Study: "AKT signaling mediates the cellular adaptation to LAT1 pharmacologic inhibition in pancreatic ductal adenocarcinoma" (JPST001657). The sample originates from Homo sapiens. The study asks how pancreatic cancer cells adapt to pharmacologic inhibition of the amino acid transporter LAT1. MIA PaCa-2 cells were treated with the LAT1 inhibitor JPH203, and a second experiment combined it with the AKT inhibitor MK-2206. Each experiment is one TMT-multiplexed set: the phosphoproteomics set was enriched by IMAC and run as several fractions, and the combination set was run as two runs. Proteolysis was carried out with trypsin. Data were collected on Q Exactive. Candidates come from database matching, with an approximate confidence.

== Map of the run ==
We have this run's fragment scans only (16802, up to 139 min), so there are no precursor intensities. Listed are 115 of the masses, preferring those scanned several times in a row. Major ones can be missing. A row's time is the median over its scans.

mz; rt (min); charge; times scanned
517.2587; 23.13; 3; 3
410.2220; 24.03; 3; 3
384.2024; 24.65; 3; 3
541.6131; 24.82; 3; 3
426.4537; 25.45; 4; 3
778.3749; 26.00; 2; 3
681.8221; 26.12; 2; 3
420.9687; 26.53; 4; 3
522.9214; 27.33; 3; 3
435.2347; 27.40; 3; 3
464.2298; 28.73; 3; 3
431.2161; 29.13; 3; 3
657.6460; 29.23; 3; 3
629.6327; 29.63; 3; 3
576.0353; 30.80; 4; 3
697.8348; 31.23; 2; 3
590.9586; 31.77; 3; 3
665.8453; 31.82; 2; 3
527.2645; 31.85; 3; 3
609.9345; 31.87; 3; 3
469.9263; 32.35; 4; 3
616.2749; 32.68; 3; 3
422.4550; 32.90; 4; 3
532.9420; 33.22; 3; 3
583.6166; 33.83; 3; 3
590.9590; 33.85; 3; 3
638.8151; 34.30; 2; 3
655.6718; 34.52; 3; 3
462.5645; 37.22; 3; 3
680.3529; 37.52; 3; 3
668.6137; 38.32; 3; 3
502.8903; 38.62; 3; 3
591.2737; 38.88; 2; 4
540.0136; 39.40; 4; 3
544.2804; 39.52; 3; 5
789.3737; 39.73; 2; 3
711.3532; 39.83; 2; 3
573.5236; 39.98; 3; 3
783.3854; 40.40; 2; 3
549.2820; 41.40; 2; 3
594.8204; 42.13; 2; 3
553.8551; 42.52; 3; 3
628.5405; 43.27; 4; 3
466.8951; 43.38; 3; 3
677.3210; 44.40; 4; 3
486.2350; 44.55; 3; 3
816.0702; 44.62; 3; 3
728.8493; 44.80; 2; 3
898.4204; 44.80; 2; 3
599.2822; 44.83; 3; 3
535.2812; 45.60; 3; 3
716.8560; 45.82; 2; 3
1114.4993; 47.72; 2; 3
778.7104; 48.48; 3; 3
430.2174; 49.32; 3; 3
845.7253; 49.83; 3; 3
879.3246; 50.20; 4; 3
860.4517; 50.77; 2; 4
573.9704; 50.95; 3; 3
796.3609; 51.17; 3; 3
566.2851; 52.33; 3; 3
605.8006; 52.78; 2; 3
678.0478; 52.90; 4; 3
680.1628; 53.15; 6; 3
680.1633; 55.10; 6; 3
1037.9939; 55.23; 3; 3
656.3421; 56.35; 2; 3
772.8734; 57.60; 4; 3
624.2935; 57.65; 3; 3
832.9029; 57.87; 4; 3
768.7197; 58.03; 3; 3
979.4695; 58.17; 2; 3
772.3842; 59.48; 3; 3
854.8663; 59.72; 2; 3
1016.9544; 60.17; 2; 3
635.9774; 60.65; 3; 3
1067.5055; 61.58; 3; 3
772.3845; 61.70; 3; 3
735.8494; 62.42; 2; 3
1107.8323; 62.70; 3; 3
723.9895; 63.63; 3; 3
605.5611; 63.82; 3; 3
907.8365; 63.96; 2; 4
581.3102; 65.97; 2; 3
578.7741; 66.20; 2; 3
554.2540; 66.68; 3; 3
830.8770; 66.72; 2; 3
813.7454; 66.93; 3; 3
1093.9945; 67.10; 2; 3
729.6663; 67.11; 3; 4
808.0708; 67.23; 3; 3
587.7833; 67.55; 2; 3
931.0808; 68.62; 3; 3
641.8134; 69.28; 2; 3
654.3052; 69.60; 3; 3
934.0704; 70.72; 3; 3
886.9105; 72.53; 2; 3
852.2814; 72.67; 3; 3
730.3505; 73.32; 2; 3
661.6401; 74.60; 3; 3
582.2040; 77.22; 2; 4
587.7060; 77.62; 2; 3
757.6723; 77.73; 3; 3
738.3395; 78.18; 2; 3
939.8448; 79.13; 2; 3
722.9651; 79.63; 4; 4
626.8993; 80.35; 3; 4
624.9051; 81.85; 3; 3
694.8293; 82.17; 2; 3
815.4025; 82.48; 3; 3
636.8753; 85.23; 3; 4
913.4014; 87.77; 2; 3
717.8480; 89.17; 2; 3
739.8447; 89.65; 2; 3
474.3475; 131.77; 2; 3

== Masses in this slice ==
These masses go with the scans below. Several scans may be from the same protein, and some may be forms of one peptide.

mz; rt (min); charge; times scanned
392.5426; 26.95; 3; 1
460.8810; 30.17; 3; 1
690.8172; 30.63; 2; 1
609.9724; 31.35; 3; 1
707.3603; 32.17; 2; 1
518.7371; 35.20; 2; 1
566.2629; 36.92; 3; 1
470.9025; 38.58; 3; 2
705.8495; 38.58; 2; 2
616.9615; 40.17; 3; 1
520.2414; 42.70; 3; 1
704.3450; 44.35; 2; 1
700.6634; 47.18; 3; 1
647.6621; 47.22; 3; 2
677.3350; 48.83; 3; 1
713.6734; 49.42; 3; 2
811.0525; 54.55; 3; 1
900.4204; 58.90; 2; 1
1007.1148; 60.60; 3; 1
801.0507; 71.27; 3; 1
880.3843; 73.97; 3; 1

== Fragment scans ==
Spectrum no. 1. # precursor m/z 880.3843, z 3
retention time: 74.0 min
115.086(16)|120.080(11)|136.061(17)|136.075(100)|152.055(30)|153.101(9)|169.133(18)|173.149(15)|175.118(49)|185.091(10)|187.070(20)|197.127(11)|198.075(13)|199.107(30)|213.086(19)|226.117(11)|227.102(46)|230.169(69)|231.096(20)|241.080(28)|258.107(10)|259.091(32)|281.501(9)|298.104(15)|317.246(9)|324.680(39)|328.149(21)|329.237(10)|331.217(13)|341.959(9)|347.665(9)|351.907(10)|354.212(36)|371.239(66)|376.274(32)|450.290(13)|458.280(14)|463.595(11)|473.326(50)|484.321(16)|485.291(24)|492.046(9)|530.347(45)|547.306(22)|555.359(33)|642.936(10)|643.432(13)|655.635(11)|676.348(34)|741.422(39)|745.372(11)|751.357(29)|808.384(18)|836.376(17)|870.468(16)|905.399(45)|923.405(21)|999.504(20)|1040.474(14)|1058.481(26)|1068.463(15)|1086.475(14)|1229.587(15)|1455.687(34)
First choice: [+229.1629]-TFS[+79.9663]EC[+57.0215]SYPETEEEGEALPVR
ID confidence: fairly confident
Source protein: DENN domain-containing protein 2B (DENND2B, P78524)
Fragment matches: 120.08: imm(F); 136.08: imm(Y); 175.12: y1; 230.17: intact tag; 258.11: int. GEA; 328.15: int. PET; 331.22: b1; 354.21: y3-NH3; 371.24: y3; 450.29: a2; 484.32: y4; 547.31: b3-H3PO4; 555.36: y5; 676.35: b4-H3PO4; 741.42: y7; 836.38: b5-H3PO4; 870.47: y8; 923.41: b6-H3PO4; 999.50: y9; 1086.48: b7-H3PO4; 1229.59: y11; 1455.69: y13

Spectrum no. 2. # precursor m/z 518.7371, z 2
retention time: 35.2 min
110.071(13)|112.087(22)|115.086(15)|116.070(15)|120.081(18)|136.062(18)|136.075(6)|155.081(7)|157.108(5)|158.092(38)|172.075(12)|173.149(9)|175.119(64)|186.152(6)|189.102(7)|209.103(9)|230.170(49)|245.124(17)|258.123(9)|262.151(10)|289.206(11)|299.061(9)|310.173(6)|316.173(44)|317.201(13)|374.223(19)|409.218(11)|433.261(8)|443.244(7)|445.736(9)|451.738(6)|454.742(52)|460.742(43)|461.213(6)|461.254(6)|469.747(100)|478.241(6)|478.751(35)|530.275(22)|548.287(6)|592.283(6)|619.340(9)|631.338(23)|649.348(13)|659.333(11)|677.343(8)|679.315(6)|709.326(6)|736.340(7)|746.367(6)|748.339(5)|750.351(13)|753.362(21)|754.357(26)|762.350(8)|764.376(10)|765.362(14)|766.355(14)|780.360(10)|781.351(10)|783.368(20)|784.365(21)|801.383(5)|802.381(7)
First choice: [+229.1629]-SGSS[+79.9663]FSR
ID confidence: fairly confident
Source protein: Phosphatidylinositol 4-phosphate 5-kinase type-1 alpha (PIP5K1A, Q99755)
Fragment matches: 112.09: imm(R-NH3); 120.08: imm(F); 157.11: y1-H2O; 158.09: y1-NH3; 175.12: y1; 230.17: intact tag; 245.12: y2-NH3; 262.15: y2; 289.21: a1; 317.20: b1; 374.22: b2; 409.22: y3; 433.26: a3; 443.24: b3-H2O; 461.25: b3; 469.75: prec-H3PO4^2+; 478.24: y4-H3PO4; 530.28: b4-H3PO4; 677.34: b5-H3PO4; 764.38: b6-H3PO4

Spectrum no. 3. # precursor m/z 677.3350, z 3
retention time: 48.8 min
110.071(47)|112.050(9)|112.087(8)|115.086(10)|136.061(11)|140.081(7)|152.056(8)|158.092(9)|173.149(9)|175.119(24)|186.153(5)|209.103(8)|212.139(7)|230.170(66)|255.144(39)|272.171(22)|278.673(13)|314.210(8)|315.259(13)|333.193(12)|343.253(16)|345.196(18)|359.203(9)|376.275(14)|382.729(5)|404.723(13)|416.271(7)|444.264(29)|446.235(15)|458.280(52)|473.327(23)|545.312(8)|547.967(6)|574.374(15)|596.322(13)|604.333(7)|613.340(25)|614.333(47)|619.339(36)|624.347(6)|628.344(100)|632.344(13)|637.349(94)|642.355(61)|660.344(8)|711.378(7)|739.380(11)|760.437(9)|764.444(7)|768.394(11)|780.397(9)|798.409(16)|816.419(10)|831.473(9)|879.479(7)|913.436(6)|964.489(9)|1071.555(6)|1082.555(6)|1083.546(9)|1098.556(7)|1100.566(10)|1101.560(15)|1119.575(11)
First choice: [+229.1629]-DVPES[+79.9663]PQHAADTPK[+229.1629]
ID confidence: confident
Source protein: Probable splicing factor YJU2B (YJU2B, P13994)
Fragment matches: 110.07: imm(H); 230.17: intact tag; 345.20: b1; 376.28: y1; 416.27: a2; 444.26: b2; 473.33: y2; 574.37: y3; 739.38: b5-H3PO4; 760.44: y5; 831.47: y6; 964.49: b7-H3PO4

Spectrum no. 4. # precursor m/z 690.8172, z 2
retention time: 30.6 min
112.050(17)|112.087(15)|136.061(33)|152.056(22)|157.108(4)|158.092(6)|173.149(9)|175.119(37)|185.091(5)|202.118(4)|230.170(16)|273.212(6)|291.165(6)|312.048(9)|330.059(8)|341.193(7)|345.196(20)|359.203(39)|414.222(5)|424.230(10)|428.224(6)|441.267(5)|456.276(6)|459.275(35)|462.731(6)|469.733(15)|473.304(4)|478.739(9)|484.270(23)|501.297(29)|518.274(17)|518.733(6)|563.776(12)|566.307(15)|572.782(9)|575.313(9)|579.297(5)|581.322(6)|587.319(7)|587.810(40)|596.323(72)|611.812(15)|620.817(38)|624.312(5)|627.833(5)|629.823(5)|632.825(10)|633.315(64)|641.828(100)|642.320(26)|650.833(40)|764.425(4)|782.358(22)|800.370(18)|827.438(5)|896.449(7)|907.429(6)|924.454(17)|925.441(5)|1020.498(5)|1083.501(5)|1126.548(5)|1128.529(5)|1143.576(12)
First choice: [+229.1629]-DRPPC[+57.0215]S[+79.9663]PSR
ID confidence: confident
Source protein: Polypyrimidine tract-binding protein 3 (PTBP3, O95758)
Fragment matches: 112.09: imm(R-NH3); 157.11: y1-H2O; 158.09: y1-NH3; 175.12: y1; 230.17: intact tag; 341.19: y3-H2O; 345.20: b1; 359.20: y3; 428.22: b5^2+; 462.73: b6-H3PO4^2+; 469.73: y8-H3PO4^2+; 473.30: a2; 484.27: b2-NH3; 501.30: b2; 581.32: b3-NH3; 641.83: prec-H3PO4^2+; 782.36: y7-H3PO4; 924.45: b6-H3PO4

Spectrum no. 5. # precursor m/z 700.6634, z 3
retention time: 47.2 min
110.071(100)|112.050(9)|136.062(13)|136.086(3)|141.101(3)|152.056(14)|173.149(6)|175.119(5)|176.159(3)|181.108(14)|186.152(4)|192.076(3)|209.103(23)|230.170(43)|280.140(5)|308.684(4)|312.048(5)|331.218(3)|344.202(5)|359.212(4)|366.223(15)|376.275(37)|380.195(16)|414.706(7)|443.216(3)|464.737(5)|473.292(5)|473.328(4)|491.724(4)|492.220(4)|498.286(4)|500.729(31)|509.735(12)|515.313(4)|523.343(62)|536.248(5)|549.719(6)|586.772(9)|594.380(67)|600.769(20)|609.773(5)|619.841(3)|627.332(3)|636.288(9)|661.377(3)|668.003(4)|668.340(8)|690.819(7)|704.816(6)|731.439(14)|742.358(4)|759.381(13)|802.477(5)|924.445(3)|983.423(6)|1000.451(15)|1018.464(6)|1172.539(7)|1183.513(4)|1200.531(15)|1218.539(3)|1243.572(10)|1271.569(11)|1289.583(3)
First choice: [+229.1629]-EREDS[+79.9663]GDAEAHAFK[+229.1629]
ID confidence: confident
Source protein: Bromodomain-containing protein 7 (BRD7, Q9NPI1)
Fragment matches: 110.07: imm(H); 181.11: int. AH-CO; 209.10: int. AH; 230.17: intact tag; 280.14: int. AHA; 331.22: a1; 359.21: b1; 366.22: y4^2+; 376.28: y1; 380.20: b4^2+; 414.71: b5-H3PO4^2+; 443.22: b6-H3PO4^2+; 498.29: b2-NH3; 500.73: b7-H3PO4^2+; 515.31: b2; 523.34: y2; 536.25: b8-H3PO4^2+; 549.72: b7^2+; 594.38: y3; 600.77: b9-H3PO4^2+; 627.33: b3-NH3; 636.29: b10-H3PO4^2+; 668.00: prec-H3PO4^3+; 668.34: prec-H3PO4^3+ 13C; 704.82: b11-H3PO4^2+; 731.44: y4; 742.36: b4-NH3; 759.38: b4; 802.48: y5; 1000.45: b7-H3PO4; 1200.53: b9-H3PO4; 1271.57: b10-H3PO4

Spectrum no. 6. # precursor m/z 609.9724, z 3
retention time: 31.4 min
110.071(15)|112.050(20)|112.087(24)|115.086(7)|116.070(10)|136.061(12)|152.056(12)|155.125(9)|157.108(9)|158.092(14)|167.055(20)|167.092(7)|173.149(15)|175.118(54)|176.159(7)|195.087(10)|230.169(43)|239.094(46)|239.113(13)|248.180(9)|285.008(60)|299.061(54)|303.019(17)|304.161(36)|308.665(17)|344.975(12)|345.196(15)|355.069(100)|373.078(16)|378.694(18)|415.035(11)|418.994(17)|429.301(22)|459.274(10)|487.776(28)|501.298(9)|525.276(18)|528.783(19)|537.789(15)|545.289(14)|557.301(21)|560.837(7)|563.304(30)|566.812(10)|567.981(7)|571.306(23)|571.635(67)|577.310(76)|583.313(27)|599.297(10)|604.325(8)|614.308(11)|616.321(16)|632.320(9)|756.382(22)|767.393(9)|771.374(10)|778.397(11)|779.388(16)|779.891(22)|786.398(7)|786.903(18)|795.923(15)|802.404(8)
First choice: [+229.1629]-DRDAS[+79.9663]PSK[+229.1629]EER
ID confidence: confident
Source protein: Probable ATP-dependent RNA helicase DDX23 (DDX23, Q9BUQ8)
Fragment matches: 112.09: imm(R-NH3); 157.11: y1-H2O; 158.09: y1-NH3; 175.12: y1; 230.17: intact tag; 304.16: y2; 308.67: b3^2+; 345.20: b1; 378.69: b5-H3PO4^2+; 487.78: y6^2+; 501.30: b2; 577.31: prec-H3PO4^3+; 599.30: b3-NH3; 616.32: b3; 756.38: b5-H3PO4

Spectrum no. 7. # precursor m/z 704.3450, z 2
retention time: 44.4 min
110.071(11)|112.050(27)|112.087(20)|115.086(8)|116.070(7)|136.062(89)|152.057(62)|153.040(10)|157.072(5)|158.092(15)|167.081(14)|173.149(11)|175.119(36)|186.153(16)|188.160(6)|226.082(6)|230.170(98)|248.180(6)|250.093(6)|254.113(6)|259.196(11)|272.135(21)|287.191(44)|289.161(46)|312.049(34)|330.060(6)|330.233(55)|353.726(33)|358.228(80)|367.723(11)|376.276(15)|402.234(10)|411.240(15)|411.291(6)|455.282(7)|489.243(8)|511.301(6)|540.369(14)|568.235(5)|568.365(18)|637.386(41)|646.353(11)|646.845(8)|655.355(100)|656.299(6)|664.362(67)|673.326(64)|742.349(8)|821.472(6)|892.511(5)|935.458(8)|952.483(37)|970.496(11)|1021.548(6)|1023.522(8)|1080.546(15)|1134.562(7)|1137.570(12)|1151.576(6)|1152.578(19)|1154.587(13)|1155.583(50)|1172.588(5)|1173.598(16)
First choice: [+229.1629]-GAPLS[+79.9663]PSAENR
ID confidence: confident
Source protein: Zinc finger protein 488 (ZNF488, Q96MN9)
Fragment matches: 112.09: imm(R-NH3); 158.09: y1-NH3; 175.12: y1; 230.17: intact tag; 259.20: a1; 272.14: y2-NH3; 287.19: b1; 289.16: y2; 330.23: a2; 358.23: b2; 455.28: b3; 489.24: y4; 540.37: a4; 568.37: b4; 637.39: b5-H3PO4; 655.36: prec-H3PO4^2+; 656.30: y6-NH3; 673.33: y6; 742.35: y7-H3PO4; 821.47: b7-H3PO4; 892.51: b8-H3PO4; 952.48: y9-H3PO4; 1021.55: b9-H3PO4; 1023.52: y10-H3PO4

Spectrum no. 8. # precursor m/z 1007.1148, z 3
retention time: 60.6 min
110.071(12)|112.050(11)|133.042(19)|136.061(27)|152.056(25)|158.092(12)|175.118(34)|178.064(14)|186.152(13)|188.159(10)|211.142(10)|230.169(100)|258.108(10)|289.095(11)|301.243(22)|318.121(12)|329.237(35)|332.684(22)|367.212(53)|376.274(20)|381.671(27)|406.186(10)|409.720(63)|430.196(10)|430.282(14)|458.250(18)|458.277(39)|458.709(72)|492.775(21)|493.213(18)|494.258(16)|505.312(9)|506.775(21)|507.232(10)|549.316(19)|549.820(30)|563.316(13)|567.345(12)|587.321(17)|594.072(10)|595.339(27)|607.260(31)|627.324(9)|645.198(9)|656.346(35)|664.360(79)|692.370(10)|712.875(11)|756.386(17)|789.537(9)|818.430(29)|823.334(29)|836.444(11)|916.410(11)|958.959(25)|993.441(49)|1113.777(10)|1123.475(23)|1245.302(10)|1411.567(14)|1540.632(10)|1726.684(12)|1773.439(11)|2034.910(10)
First choice: [+229.1629]-VEHS[+79.9663]PGPPLADAEC[+57.0215]QEGLSENSAC[+57.0215]R
ID confidence: fairly confident
Source protein: GON-4-like protein (GON4L, Q3T8J9)
Fragment matches: 110.07: imm(H); 133.04: imm(C(cam)); 158.09: y1-NH3; 175.12: y1; 211.14: int. PL; 230.17: intact tag; 258.11: int. QE; 289.10: int. C[+57.0215]Q; 301.24: a1; 318.12: y2-NH3; 329.24: b1; 332.68: b4-H3PO4^2+; 381.67: b4^2+; 406.19: y3; 409.72: b6-H3PO4^2+; 430.20: b5^2+; 430.28: a2; 458.25: b7-H3PO4^2+; 458.28: b2; 458.71: b6^2+; 493.21: y4; 494.26: int. PPLAD; 506.78: b8-H3PO4^2+; 507.23: b7^2+; 563.32: b9-H3PO4^2+; 567.35: a3; 595.34: b3; 607.26: y5; 656.35: b11-H3PO4^2+; 664.36: b4-H3PO4; 756.39: b13-H3PO4^2+; 818.43: b6-H3PO4; 823.33: y7; 916.41: b6; 993.44: y9

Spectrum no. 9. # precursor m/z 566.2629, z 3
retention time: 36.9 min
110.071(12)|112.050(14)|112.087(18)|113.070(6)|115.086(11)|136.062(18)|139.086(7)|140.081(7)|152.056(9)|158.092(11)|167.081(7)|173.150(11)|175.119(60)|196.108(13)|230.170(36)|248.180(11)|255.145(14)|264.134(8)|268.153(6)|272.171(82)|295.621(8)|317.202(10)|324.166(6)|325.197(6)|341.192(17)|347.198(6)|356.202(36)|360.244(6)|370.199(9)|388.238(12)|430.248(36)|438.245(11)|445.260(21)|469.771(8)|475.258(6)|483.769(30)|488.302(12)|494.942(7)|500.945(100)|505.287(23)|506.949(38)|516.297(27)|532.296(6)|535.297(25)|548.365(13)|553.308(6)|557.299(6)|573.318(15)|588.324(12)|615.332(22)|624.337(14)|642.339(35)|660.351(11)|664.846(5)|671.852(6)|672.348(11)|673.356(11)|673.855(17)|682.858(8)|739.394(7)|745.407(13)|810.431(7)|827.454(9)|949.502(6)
First choice: [+229.1629]-SAGAGS[+79.9663]PARPPS[+79.9663]PR
ID confidence: confident
Source protein: U7 snRNA-associated Sm-like protein LSm11 (LSM11, P83369)
Fragment matches: 112.09: imm(R-NH3); 158.09: y1-NH3; 175.12: y1; 230.17: intact tag; 255.15: y2-NH3; 268.15: y5-H3PO4^2+; 272.17: y2; 317.20: b1; 325.20: int. PAR; 341.19: y3-H3PO4; 360.24: a2; 388.24: b2; 430.25: y8-H3PO4^2+; 438.25: y4-H3PO4; 445.26: b3; 483.77: b9-H3PO4^2+; 488.30: a4; 516.30: b4; 532.30: b10-H3PO4^2+; 535.30: y5-H3PO4; 573.32: b5; 642.34: b6-H3PO4; 739.39: b7-H3PO4; 810.43: b8-H3PO4

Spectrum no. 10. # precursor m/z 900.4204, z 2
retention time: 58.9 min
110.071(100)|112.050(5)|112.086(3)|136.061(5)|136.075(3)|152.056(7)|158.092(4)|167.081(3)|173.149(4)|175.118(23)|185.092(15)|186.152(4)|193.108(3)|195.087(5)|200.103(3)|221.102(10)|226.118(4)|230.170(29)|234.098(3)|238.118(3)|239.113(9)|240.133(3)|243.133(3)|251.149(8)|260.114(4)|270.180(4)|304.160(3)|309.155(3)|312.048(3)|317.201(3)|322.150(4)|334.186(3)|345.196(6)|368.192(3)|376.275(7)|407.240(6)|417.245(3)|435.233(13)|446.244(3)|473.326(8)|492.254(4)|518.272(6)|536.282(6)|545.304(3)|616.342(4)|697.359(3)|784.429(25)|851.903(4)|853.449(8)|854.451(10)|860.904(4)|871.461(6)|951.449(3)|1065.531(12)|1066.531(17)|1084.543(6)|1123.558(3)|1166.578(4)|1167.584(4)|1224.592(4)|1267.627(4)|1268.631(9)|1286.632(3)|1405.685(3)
First choice: [+42.0106]-AALHTTPDS[+79.9663]PAAQLER
ID confidence: tentative
Alternative assignments: [+42.0106]-AALHTT[+79.9663]PDSPAAQLER, tentative
The site of the modification is ambiguous.
Source protein: Zinc finger protein 316 (ZNF316, A6NFI3)
Fragment matches (top candidate): 110.07: imm(H); 112.09: imm(R-NH3); 158.09: y1-NH3; 167.08: b2-H2O; 175.12: y1; 185.09: b2; 200.10: int. AQ; 221.10: int. HT-H2O; 239.11: int. HT; 240.13: int. PAA; 243.13: int. LE; 251.15: int. LH; 270.18: a3; 304.16: y2; 368.19: int. PAAQ; 407.24: a4; 417.25: y3; 435.23: b4; 518.27: b5-H2O; 536.28: b5; 545.30: y4; 616.34: y5; 784.43: y7; 853.45: y8-H3PO4; 1065.53: y10-H3PO4; 1166.58: y11-H3PO4; 1167.58: y11-H3PO4 13C; 1267.63: y12-H3PO4

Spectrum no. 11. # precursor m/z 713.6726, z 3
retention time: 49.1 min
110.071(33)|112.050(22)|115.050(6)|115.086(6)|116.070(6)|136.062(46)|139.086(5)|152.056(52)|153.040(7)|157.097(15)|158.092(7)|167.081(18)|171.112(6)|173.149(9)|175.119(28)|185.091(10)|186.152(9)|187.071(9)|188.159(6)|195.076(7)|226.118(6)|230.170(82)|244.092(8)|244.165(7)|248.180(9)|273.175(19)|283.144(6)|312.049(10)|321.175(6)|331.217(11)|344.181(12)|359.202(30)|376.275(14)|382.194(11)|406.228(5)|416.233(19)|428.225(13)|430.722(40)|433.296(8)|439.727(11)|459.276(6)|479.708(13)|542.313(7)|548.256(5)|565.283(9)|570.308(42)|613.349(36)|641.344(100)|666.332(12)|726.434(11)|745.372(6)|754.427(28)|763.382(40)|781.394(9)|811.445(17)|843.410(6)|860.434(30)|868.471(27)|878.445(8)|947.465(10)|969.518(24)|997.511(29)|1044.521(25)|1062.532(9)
First choice: [+229.1629]-EGPGALGGEPSPPTHS[+79.9663]PSR
ID confidence: confident
Source protein: Protein KRBA1 (KRBA1, A5PL33)
Fragment matches: 110.07: imm(H); 115.05: int. GG; 157.10: int. PS-CO; 158.09: y1-NH3; 167.08: int. PS-H2O; 171.11: int. LG; 175.12: y1; 185.09: int. PS; 187.07: int. GE; 226.12: int. PGA; 230.17: intact tag; 244.09: int. GGE; 283.14: y5-H3PO4^2+; 331.22: a1; 359.20: y3; 382.19: y7-H3PO4^2+; 416.23: b2; 428.23: y4-H3PO4; 430.72: y8-H3PO4^2+; 479.71: y8^2+; 542.31: a4; 565.28: y5-H3PO4; 570.31: b4; 613.35: a5; 641.34: b5; 666.33: y6-H3PO4; 726.43: a6; 754.43: b6; 763.38: y7-H3PO4; 811.45: b7; 860.43: y8-H3PO4; 868.47: b8; 947.47: y9-H3PO4; 969.52: a9; 997.51: b9; 1044.52: y10-H3PO4

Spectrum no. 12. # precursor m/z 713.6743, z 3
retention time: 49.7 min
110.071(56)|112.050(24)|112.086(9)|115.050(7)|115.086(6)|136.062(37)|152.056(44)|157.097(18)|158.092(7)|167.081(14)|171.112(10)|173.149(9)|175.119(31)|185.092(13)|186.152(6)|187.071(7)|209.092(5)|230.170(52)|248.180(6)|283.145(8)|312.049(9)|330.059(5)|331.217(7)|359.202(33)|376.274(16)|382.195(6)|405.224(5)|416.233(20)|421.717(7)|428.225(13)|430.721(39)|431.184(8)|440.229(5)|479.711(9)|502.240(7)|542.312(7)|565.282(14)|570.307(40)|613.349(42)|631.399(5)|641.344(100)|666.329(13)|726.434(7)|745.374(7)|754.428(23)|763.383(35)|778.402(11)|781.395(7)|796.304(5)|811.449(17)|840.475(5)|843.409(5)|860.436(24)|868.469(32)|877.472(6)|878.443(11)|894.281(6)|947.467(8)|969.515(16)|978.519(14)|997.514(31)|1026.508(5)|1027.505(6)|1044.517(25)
The same precursor as scan 11. Shared peaks include that scan's b5, b6, b7, b8, b9, y1, y3 and y8^2+.
First choice: [+229.1629]-EGPGALGGEPSPPTHS[+79.9663]PSR
ID confidence: confident
Source protein: Protein KRBA1 (KRBA1, A5PL33)
Fragment matches: 110.07: imm(H); 112.09: imm(R-NH3); 115.05: int. GG; 157.10: int. PS-CO; 158.09: y1-NH3; 167.08: int. PS-H2O; 171.11: int. LG; 175.12: y1; 185.09: int. PS; 187.07: int. GE; 230.17: intact tag; 283.15: y5-H3PO4^2+; 331.22: a1; 359.20: y3; 382.20: y7-H3PO4^2+; 416.23: b2; 428.23: y4-H3PO4; 430.72: y8-H3PO4^2+; 431.18: y7^2+; 479.71: y8^2+; 542.31: a4; 565.28: y5-H3PO4; 570.31: b4; 613.35: a5; 641.34: b5; 666.33: y6-H3PO4; 726.43: a6; 754.43: b6; 763.38: y7-H3PO4; 811.45: b7; 840.48: a8; 860.44: y8-H3PO4; 868.47: b8; 947.47: y9-H3PO4; 969.52: a9; 997.51: b9; 1044.52: y10-H3PO4

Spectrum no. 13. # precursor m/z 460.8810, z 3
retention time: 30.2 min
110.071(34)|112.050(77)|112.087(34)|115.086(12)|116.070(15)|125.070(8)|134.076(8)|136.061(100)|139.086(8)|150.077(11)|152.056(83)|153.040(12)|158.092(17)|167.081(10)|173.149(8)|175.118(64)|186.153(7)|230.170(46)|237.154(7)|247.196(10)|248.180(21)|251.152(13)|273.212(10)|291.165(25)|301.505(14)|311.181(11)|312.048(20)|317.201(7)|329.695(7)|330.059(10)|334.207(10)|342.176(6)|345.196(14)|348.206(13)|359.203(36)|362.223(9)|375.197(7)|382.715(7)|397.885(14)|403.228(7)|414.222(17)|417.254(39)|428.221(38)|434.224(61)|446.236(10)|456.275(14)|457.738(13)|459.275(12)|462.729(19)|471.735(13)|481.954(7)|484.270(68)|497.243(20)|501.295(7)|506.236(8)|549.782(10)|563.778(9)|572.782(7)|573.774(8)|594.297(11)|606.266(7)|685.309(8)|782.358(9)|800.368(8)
Same neutral mass as scan 4, in a different charge state and at about the same time. Shared peaks include that scan's b1, b2, b5^2+, y1 and y3.
First choice: [+229.1629]-DRPPC[+57.0215]S[+79.9663]PSR
ID confidence: confident
Source protein: Polypyrimidine tract-binding protein 3 (PTBP3, O95758)
Fragment matches: 112.09: imm(R-NH3); 158.09: y1-NH3; 175.12: y1; 230.17: intact tag; 251.15: b2^2+; 291.17: b3-NH3^2+; 317.20: a1; 342.18: y3-NH3; 345.20: b1; 348.21: b4^2+; 359.20: y3; 428.22: b5^2+; 462.73: b6-H3PO4^2+; 484.27: b2-NH3; 501.30: b2; 685.31: y6-H3PO4; 782.36: y7-H3PO4

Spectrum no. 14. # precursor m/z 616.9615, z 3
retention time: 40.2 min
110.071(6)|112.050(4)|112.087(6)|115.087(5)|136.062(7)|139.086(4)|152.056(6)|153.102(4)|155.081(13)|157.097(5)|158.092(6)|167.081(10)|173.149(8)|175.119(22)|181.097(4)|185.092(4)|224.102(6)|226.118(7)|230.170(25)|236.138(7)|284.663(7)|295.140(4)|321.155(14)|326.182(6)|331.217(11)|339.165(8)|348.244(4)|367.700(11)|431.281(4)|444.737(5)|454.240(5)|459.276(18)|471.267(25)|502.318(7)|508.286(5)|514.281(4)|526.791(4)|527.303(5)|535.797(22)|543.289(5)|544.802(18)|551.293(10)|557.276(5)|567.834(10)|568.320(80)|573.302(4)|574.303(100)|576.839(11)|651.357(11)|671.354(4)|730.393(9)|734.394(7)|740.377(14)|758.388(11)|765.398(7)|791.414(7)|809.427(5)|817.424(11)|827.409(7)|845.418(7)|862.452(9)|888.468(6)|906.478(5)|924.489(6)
First choice: [+229.1629]-TQDPSSPGTT[+79.9663]PPQAR
ID confidence: fairly confident
Source protein: Chromatin assembly factor 1 subunit B (CHAF1B, Q13112)
Fragment matches: 112.09: imm(R-NH3); 155.08: int. PG; 157.10: int. PS-CO; 158.09: y1-NH3; 167.08: int. PS-H2O; 175.12: y1; 185.09: int. PS; 226.12: int. PQ; 230.17: intact tag; 236.14: y4^2+; 284.66: y5^2+; 326.18: y6-H3PO4^2+; 331.22: b1; 431.28: a2; 454.24: y4-NH3; 459.28: b2; 471.27: y4; 551.29: y5-NH3; 557.28: b3-NH3; 568.32: y5; 574.30: b3; 651.36: y6-H3PO4; 671.35: b4; 730.39: a5; 740.38: b5-H2O; 758.39: b5; 809.43: y8-H3PO4; 817.42: a6; 827.41: b6-H2O; 845.42: b6; 906.48: y9-H3PO4

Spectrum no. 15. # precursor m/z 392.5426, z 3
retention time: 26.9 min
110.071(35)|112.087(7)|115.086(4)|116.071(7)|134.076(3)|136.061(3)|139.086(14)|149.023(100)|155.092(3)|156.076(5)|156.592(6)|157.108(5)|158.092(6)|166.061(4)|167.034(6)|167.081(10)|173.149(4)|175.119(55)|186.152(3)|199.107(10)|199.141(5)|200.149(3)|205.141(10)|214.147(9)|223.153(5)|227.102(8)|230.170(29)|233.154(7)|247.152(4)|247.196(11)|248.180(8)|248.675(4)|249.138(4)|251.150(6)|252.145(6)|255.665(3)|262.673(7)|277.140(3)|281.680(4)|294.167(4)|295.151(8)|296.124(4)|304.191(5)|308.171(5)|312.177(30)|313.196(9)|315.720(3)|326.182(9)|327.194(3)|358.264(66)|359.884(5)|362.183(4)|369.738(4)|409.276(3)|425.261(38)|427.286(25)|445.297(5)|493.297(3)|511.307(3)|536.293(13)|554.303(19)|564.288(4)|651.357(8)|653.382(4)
First choice: none found

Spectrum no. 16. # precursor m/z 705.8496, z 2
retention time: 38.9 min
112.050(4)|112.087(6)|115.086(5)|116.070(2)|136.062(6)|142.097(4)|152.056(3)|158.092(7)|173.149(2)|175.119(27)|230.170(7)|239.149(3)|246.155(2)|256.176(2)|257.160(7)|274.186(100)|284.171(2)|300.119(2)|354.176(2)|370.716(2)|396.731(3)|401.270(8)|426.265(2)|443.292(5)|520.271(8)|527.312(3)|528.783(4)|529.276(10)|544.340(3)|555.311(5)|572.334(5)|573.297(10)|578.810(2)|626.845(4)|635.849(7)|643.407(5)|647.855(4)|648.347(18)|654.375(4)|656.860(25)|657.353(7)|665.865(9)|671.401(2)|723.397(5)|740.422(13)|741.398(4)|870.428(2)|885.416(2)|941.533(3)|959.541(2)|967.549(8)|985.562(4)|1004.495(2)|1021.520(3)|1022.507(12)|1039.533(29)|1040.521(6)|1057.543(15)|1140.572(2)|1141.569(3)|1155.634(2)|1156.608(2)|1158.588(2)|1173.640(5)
First choice: [+229.1629]-GREVS[+79.9663]PSDVR
ID confidence: confident
Source protein: Protein ELYS (AHCTF1, Q8WYP5)
Fragment matches: 112.09: imm(R-NH3); 158.09: y1-NH3; 175.12: y1; 230.17: intact tag; 256.18: y2-H2O; 257.16: y2-NH3; 274.19: y2; 300.12: int. PSD; 370.72: b5-H3PO4^2+; 426.27: b2-NH3; 443.29: b2; 520.27: b8-H3PO4^2+; 544.34: a3; 555.31: b3-NH3; 572.33: b3; 573.30: y5; 643.41: a4; 654.38: b4-NH3; 656.86: prec-H3PO4^2+; 671.40: b4; 740.42: b5-H3PO4; 870.43: y8-H3PO4; 1039.53: b8-H3PO4

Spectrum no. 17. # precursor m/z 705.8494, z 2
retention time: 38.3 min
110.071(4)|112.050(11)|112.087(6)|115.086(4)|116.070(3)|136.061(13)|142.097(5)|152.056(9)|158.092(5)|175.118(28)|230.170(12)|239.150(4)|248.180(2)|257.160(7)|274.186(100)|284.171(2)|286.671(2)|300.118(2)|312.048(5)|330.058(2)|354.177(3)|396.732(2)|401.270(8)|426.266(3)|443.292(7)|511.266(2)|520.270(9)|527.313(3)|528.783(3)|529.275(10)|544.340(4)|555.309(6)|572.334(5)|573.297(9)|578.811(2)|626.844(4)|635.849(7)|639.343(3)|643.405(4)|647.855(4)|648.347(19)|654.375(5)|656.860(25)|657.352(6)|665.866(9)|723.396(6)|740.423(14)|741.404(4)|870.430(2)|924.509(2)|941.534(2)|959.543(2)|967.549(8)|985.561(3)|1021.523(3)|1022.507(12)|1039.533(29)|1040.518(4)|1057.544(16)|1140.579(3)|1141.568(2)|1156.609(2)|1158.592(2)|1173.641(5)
Same precursor as scan 16. Shared peaks include that scan's b2, b3, y1, y2 and y5.
First choice: [+229.1629]-GREVS[+79.9663]PSDVR
ID confidence: confident
Source protein: Protein ELYS (AHCTF1, Q8WYP5)
Fragment matches: 112.09: imm(R-NH3); 158.09: y1-NH3; 175.12: y1; 230.17: intact tag; 257.16: y2-NH3; 274.19: y2; 300.12: int. PSD; 426.27: b2-NH3; 443.29: b2; 520.27: b8-H3PO4^2+; 544.34: a3; 555.31: b3-NH3; 572.33: b3; 573.30: y5; 654.38: b4-NH3; 656.86: prec-H3PO4^2+; 740.42: b5-H3PO4; 870.43: y8-H3PO4; 924.51: b7-H3PO4; 1039.53: b8-H3PO4

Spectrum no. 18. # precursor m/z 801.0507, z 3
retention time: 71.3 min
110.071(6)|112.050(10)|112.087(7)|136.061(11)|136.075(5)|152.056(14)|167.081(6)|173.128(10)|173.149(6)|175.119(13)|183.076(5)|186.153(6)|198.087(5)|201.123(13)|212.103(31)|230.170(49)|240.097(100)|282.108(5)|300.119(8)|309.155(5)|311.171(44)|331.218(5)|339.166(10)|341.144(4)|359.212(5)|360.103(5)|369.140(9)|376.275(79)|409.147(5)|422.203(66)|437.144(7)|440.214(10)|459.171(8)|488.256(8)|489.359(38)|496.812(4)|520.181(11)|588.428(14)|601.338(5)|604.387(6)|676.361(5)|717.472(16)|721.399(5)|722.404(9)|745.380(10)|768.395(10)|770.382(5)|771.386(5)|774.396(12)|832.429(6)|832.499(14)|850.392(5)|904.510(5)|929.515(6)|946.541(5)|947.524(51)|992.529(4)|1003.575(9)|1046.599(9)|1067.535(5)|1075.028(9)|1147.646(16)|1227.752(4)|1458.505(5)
First choice: [+229.1629]-EEIS[+79.9663]GSPERDIC[+57.0215]DDIK[+229.1629]
ID confidence: leaning
Alternative assignments: [+229.1629]-EEISGS[+79.9663]PERDIC[+57.0215]DDIK[+229.1629], doubtful
The site of the modification is ambiguous.
Source protein: GON-4-like protein (GON4L, Q3T8J9)
Fragment matches (top candidate): 112.09: imm(R-NH3); 230.17: intact tag; 331.22: a1; 359.21: b1; 376.28: y1; 488.26: b2; 489.36: y2; 601.34: b3; 604.39: y3; 745.38: y10^2+; 768.40: prec-H3PO4^3+; 850.39: b13-H3PO4^2+; 992.53: y6

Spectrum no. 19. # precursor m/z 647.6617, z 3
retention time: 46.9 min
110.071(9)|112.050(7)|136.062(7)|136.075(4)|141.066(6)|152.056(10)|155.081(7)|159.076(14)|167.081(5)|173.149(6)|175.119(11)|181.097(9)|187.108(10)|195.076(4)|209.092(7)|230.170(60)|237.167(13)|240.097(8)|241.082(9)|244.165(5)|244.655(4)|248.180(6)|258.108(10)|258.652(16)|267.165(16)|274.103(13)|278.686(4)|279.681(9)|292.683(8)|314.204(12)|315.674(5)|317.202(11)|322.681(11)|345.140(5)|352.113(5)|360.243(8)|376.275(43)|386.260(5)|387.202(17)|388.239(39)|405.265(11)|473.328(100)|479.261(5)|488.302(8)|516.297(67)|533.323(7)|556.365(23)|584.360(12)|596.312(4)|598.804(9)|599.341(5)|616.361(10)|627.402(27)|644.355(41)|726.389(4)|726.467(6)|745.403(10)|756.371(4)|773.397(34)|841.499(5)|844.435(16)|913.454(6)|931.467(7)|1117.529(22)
First choice: [+229.1629]-SAQQEASADVAT[+79.9663]PK[+229.1629]
ID confidence: confident
Source protein: Protein ELYS (AHCTF1, Q8WYP5)
Fragment matches: 141.07: int. AS-H2O; 159.08: int. AS; 230.17: intact tag; 237.17: y2^2+; 240.10: int. QE-H2O; 258.11: int. QE; 274.10: int. SAD; 278.69: y3-H3PO4^2+; 314.20: y4-H3PO4^2+; 317.20: b1; 345.14: int. ASAD; 360.24: a2; 376.28: y1; 388.24: b2; 473.33: y2; 488.30: a3; 516.30: b3; 556.37: y3-H3PO4; 616.36: a4; 627.40: y4-H3PO4; 644.36: b4; 726.47: y5-H3PO4; 745.40: a5; 756.37: b5-NH3; 773.40: b5; 841.50: y6-H3PO4; 844.44: b6; 913.45: b7-H2O; 931.47: b7; 1117.53: b9

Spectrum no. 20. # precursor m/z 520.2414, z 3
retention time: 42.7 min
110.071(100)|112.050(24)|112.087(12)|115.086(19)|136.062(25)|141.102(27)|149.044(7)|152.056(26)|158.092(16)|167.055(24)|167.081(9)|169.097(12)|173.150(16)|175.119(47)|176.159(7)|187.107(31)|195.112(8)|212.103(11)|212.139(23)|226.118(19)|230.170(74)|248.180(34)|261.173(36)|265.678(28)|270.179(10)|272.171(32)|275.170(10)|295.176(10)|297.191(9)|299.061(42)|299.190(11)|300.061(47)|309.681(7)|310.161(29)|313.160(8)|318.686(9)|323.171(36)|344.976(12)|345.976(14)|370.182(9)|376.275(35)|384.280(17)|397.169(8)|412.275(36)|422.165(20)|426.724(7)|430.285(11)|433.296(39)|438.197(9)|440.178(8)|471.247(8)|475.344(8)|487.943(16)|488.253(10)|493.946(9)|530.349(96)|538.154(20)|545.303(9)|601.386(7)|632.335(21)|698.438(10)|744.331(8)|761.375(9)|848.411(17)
First choice: [+229.1629]-S[+79.9663]LHSESSM[+15.9949]SLR
ID confidence: fairly confident
Alternative assignments: [+229.1629]-SLHS[+79.9663]ESSM[+15.9949]SLR, doubtful
The site of the modification is ambiguous.
Source protein: E3 ubiquitin-protein ligase TRAF7 (TRAF7, Q6Q0C0)
Fragment matches (top candidate): 110.07: imm(H); 112.09: imm(R-NH3); 158.09: y1-NH3; 175.12: y1; 230.17: intact tag; 275.17: b3-H3PO4^2+; 318.69: b4-H3PO4^2+; 397.17: b1; 412.28: b2-H3PO4; 426.72: b6-H3PO4^2+; 545.30: y5-CH4SO; 632.34: y6-CH4SO; 761.38: y7-CH4SO; 848.41: y8-CH4SO

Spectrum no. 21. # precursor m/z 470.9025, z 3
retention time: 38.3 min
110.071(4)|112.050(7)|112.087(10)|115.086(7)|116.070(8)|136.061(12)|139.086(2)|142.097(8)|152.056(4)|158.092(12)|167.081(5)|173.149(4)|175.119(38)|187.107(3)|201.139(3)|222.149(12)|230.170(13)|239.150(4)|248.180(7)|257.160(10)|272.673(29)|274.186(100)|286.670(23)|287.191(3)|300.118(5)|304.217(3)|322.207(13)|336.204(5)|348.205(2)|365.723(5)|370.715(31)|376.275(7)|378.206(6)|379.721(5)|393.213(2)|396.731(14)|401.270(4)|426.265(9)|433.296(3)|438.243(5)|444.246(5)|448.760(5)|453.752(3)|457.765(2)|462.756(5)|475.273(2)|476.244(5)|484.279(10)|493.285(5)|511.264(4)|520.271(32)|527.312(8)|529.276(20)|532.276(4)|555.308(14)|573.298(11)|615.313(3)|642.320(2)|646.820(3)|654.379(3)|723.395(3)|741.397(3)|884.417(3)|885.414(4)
Same neutral mass as scan 16, in a different charge state. Recurring here: that scan's y1, y2 and y5.
First choice: [+229.1629]-GREVS[+79.9663]PSDVR
ID confidence: confident
Source protein: Protein ELYS (AHCTF1, Q8WYP5)
Fragment matches: 112.09: imm(R-NH3); 158.09: y1-NH3; 175.12: y1; 222.15: b2^2+; 230.17: intact tag; 257.16: y2-NH3; 274.19: y2; 286.67: b3^2+; 287.19: b1; 300.12: int. PSD; 336.20: b4^2+; 370.72: b5-H3PO4^2+; 426.27: b2-NH3; 438.24: prec-H3PO4^3+; 462.76: b7-H3PO4^2+; 476.24: y4; 520.27: b8-H3PO4^2+; 555.31: b3-NH3; 573.30: y5; 642.32: y6-H3PO4; 654.38: b4-NH3

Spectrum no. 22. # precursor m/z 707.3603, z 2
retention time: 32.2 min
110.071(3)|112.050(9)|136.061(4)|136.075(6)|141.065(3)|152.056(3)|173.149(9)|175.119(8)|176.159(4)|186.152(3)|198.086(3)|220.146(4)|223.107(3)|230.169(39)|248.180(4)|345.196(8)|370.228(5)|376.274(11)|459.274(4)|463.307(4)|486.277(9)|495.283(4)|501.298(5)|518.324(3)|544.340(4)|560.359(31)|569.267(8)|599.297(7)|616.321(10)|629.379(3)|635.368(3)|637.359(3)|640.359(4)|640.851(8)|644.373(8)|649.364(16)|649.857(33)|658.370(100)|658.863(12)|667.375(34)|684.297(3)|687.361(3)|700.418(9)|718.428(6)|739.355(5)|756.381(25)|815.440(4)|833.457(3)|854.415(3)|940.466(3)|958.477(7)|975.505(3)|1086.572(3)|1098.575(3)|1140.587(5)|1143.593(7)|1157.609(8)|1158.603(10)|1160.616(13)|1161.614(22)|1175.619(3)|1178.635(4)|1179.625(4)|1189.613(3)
Relative to scan 6, the neutral mass is about 414.19 Da lighter. The peaks in common include that scan's b1, b2 and b3.
First choice: [+229.1629]-DRDAS[+79.9663]PSK[+229.1629]
ID confidence: confident
Source protein: Probable ATP-dependent RNA helicase DDX23 (DDX23, Q9BUQ8)
Fragment matches: 230.17: intact tag; 345.20: b1; 376.27: y1; 463.31: y2; 486.28: y7-H3PO4^2+; 501.30: b2; 560.36: y3; 599.30: b3-NH3; 616.32: b3; 629.38: y4-H3PO4; 658.37: prec-H3PO4^2+; 687.36: b4; 700.42: y5-H3PO4; 756.38: b5-H3PO4; 815.44: y6-H3PO4; 940.47: b7-H3PO4

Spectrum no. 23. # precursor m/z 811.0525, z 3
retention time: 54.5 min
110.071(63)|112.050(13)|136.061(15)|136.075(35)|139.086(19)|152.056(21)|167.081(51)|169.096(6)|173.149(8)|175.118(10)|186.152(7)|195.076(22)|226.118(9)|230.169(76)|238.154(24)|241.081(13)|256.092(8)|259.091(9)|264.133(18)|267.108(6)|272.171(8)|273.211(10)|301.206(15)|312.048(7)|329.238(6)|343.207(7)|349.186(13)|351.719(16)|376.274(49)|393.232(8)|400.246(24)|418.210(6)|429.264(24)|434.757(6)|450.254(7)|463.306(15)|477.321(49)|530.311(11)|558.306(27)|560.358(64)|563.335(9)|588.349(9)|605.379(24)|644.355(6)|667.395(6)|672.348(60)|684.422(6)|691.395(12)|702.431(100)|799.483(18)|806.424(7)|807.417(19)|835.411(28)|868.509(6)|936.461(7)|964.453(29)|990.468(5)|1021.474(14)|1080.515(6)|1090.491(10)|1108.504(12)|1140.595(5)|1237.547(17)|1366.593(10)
First choice: [+229.1629]-AQENYEGSEEVS[+79.9663]PPQTK[+229.1629]
ID confidence: confident
Source protein: Ubiquitin carboxyl-terminal hydrolase 9X (USP9X, Q93008)
Fragment matches: 136.08: imm(Y); 226.12: int. PQ; 230.17: intact tag; 241.08: int. EE-H2O; 259.09: int. EE; 273.21: a1; 301.21: b1; 343.21: y4-NH3^2+; 351.72: y4^2+; 376.27: y1; 400.25: y5^2+; 429.26: b2; 434.76: y6-H3PO4^2+; 477.32: y2; 530.31: a3; 558.31: b3; 588.35: y3-NH3; 605.38: y3; 644.36: a4; 672.35: b4; 684.42: y4-H2O; 702.43: y4; 799.48: y5; 807.42: a5; 835.41: b5; 868.51: y6-H3PO4; 936.46: a6; 964.45: b6; 1021.47: b7; 1080.52: a8; 1090.49: b8-H2O; 1108.50: b8; 1237.55: b9; 1366.59: b10

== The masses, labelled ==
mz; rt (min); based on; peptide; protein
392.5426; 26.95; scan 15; unknown; -
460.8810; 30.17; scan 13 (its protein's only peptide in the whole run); [+229.1629]-DRPPC[+57.0215]S[+79.9663]PSR; PTBP3 (rests on one peptide)
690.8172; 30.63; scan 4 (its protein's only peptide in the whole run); [+229.1629]-DRPPC[+57.0215]S[+79.9663]PSR; PTBP3 (rests on one peptide)
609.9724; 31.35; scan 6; [+229.1629]-DRDAS[+79.9663]PSK[+229.1629]EER; DDX23
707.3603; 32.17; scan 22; [+229.1629]-DRDAS[+79.9663]PSK[+229.1629]; DDX23
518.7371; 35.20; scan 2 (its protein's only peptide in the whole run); [+229.1629]-SGSS[+79.9663]FSR; PIP5K1A (rests on one peptide)
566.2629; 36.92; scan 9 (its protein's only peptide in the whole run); [+229.1629]-SAGAGS[+79.9663]PARPPS[+79.9663]PR; LSM11 (rests on one peptide)
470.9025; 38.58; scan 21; [+229.1629]-GREVS[+79.9663]PSDVR; AHCTF1
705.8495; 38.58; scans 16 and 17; [+229.1629]-GREVS[+79.9663]PSDVR; AHCTF1
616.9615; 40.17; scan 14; [+229.1629]-TQDPSSPGTT[+79.9663]PPQAR; CHAF1B
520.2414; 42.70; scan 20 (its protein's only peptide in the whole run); [+229.1629]-S[+79.9663]LHSESSM[+15.9949]SLR (site uncertain); TRAF7 (rests on one peptide)
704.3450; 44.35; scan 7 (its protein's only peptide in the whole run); [+229.1629]-GAPLS[+79.9663]PSAENR; ZNF488 (rests on one peptide)
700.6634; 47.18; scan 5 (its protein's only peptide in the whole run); [+229.1629]-EREDS[+79.9663]GDAEAHAFK[+229.1629]; BRD7 (rests on one peptide)
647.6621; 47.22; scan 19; [+229.1629]-SAQQEASADVAT[+79.9663]PK[+229.1629]; AHCTF1
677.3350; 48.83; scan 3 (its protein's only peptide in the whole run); [+229.1629]-DVPES[+79.9663]PQHAADTPK[+229.1629]; YJU2B (rests on one peptide)
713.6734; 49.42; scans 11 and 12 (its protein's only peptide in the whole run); [+229.1629]-EGPGALGGEPSPPTHS[+79.9663]PSR; KRBA1 (rests on one peptide)
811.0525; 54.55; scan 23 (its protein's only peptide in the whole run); [+229.1629]-AQENYEGSEEVS[+79.9663]PPQTK[+229.1629]; USP9X (rests on one peptide)
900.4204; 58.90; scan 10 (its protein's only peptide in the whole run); [+42.0106]-AALHTTPDS[+79.9663]PAAQLER (site uncertain); ZNF316 (rests on one peptide)
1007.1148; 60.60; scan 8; [+229.1629]-VEHS[+79.9663]PGPPLADAEC[+57.0215]QEGLSENSAC[+57.0215]R; GON4L
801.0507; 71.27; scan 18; [+229.1629]-EEIS[+79.9663]GSPERDIC[+57.0215]DDIK[+229.1629] (site uncertain); GON4L
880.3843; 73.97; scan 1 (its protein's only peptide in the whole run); [+229.1629]-TFS[+79.9663]EC[+57.0215]SYPETEEEGEALPVR; DENND2B (rests on one peptide)

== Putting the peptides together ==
- Scans 6 and 22: 2 peptides of Probable ATP-dependent RNA helicase DDX23 (DDX23, Q9BUQ8). These scans cover residues 10-20 of its 820 residues.
- Scans 8 and 18: 2 peptides of GON-4-like protein (GON4L, Q3T8J9). These scans cover residues 1265-1289 and 1334-1349 of its 2241 residues.
- Scans 16, 17, 19 and 21: 2 peptides of Protein ELYS (AHCTF1, Q8WYP5). These scans cover residues 1753-1766 and 1940-1949 of its 2266 residues.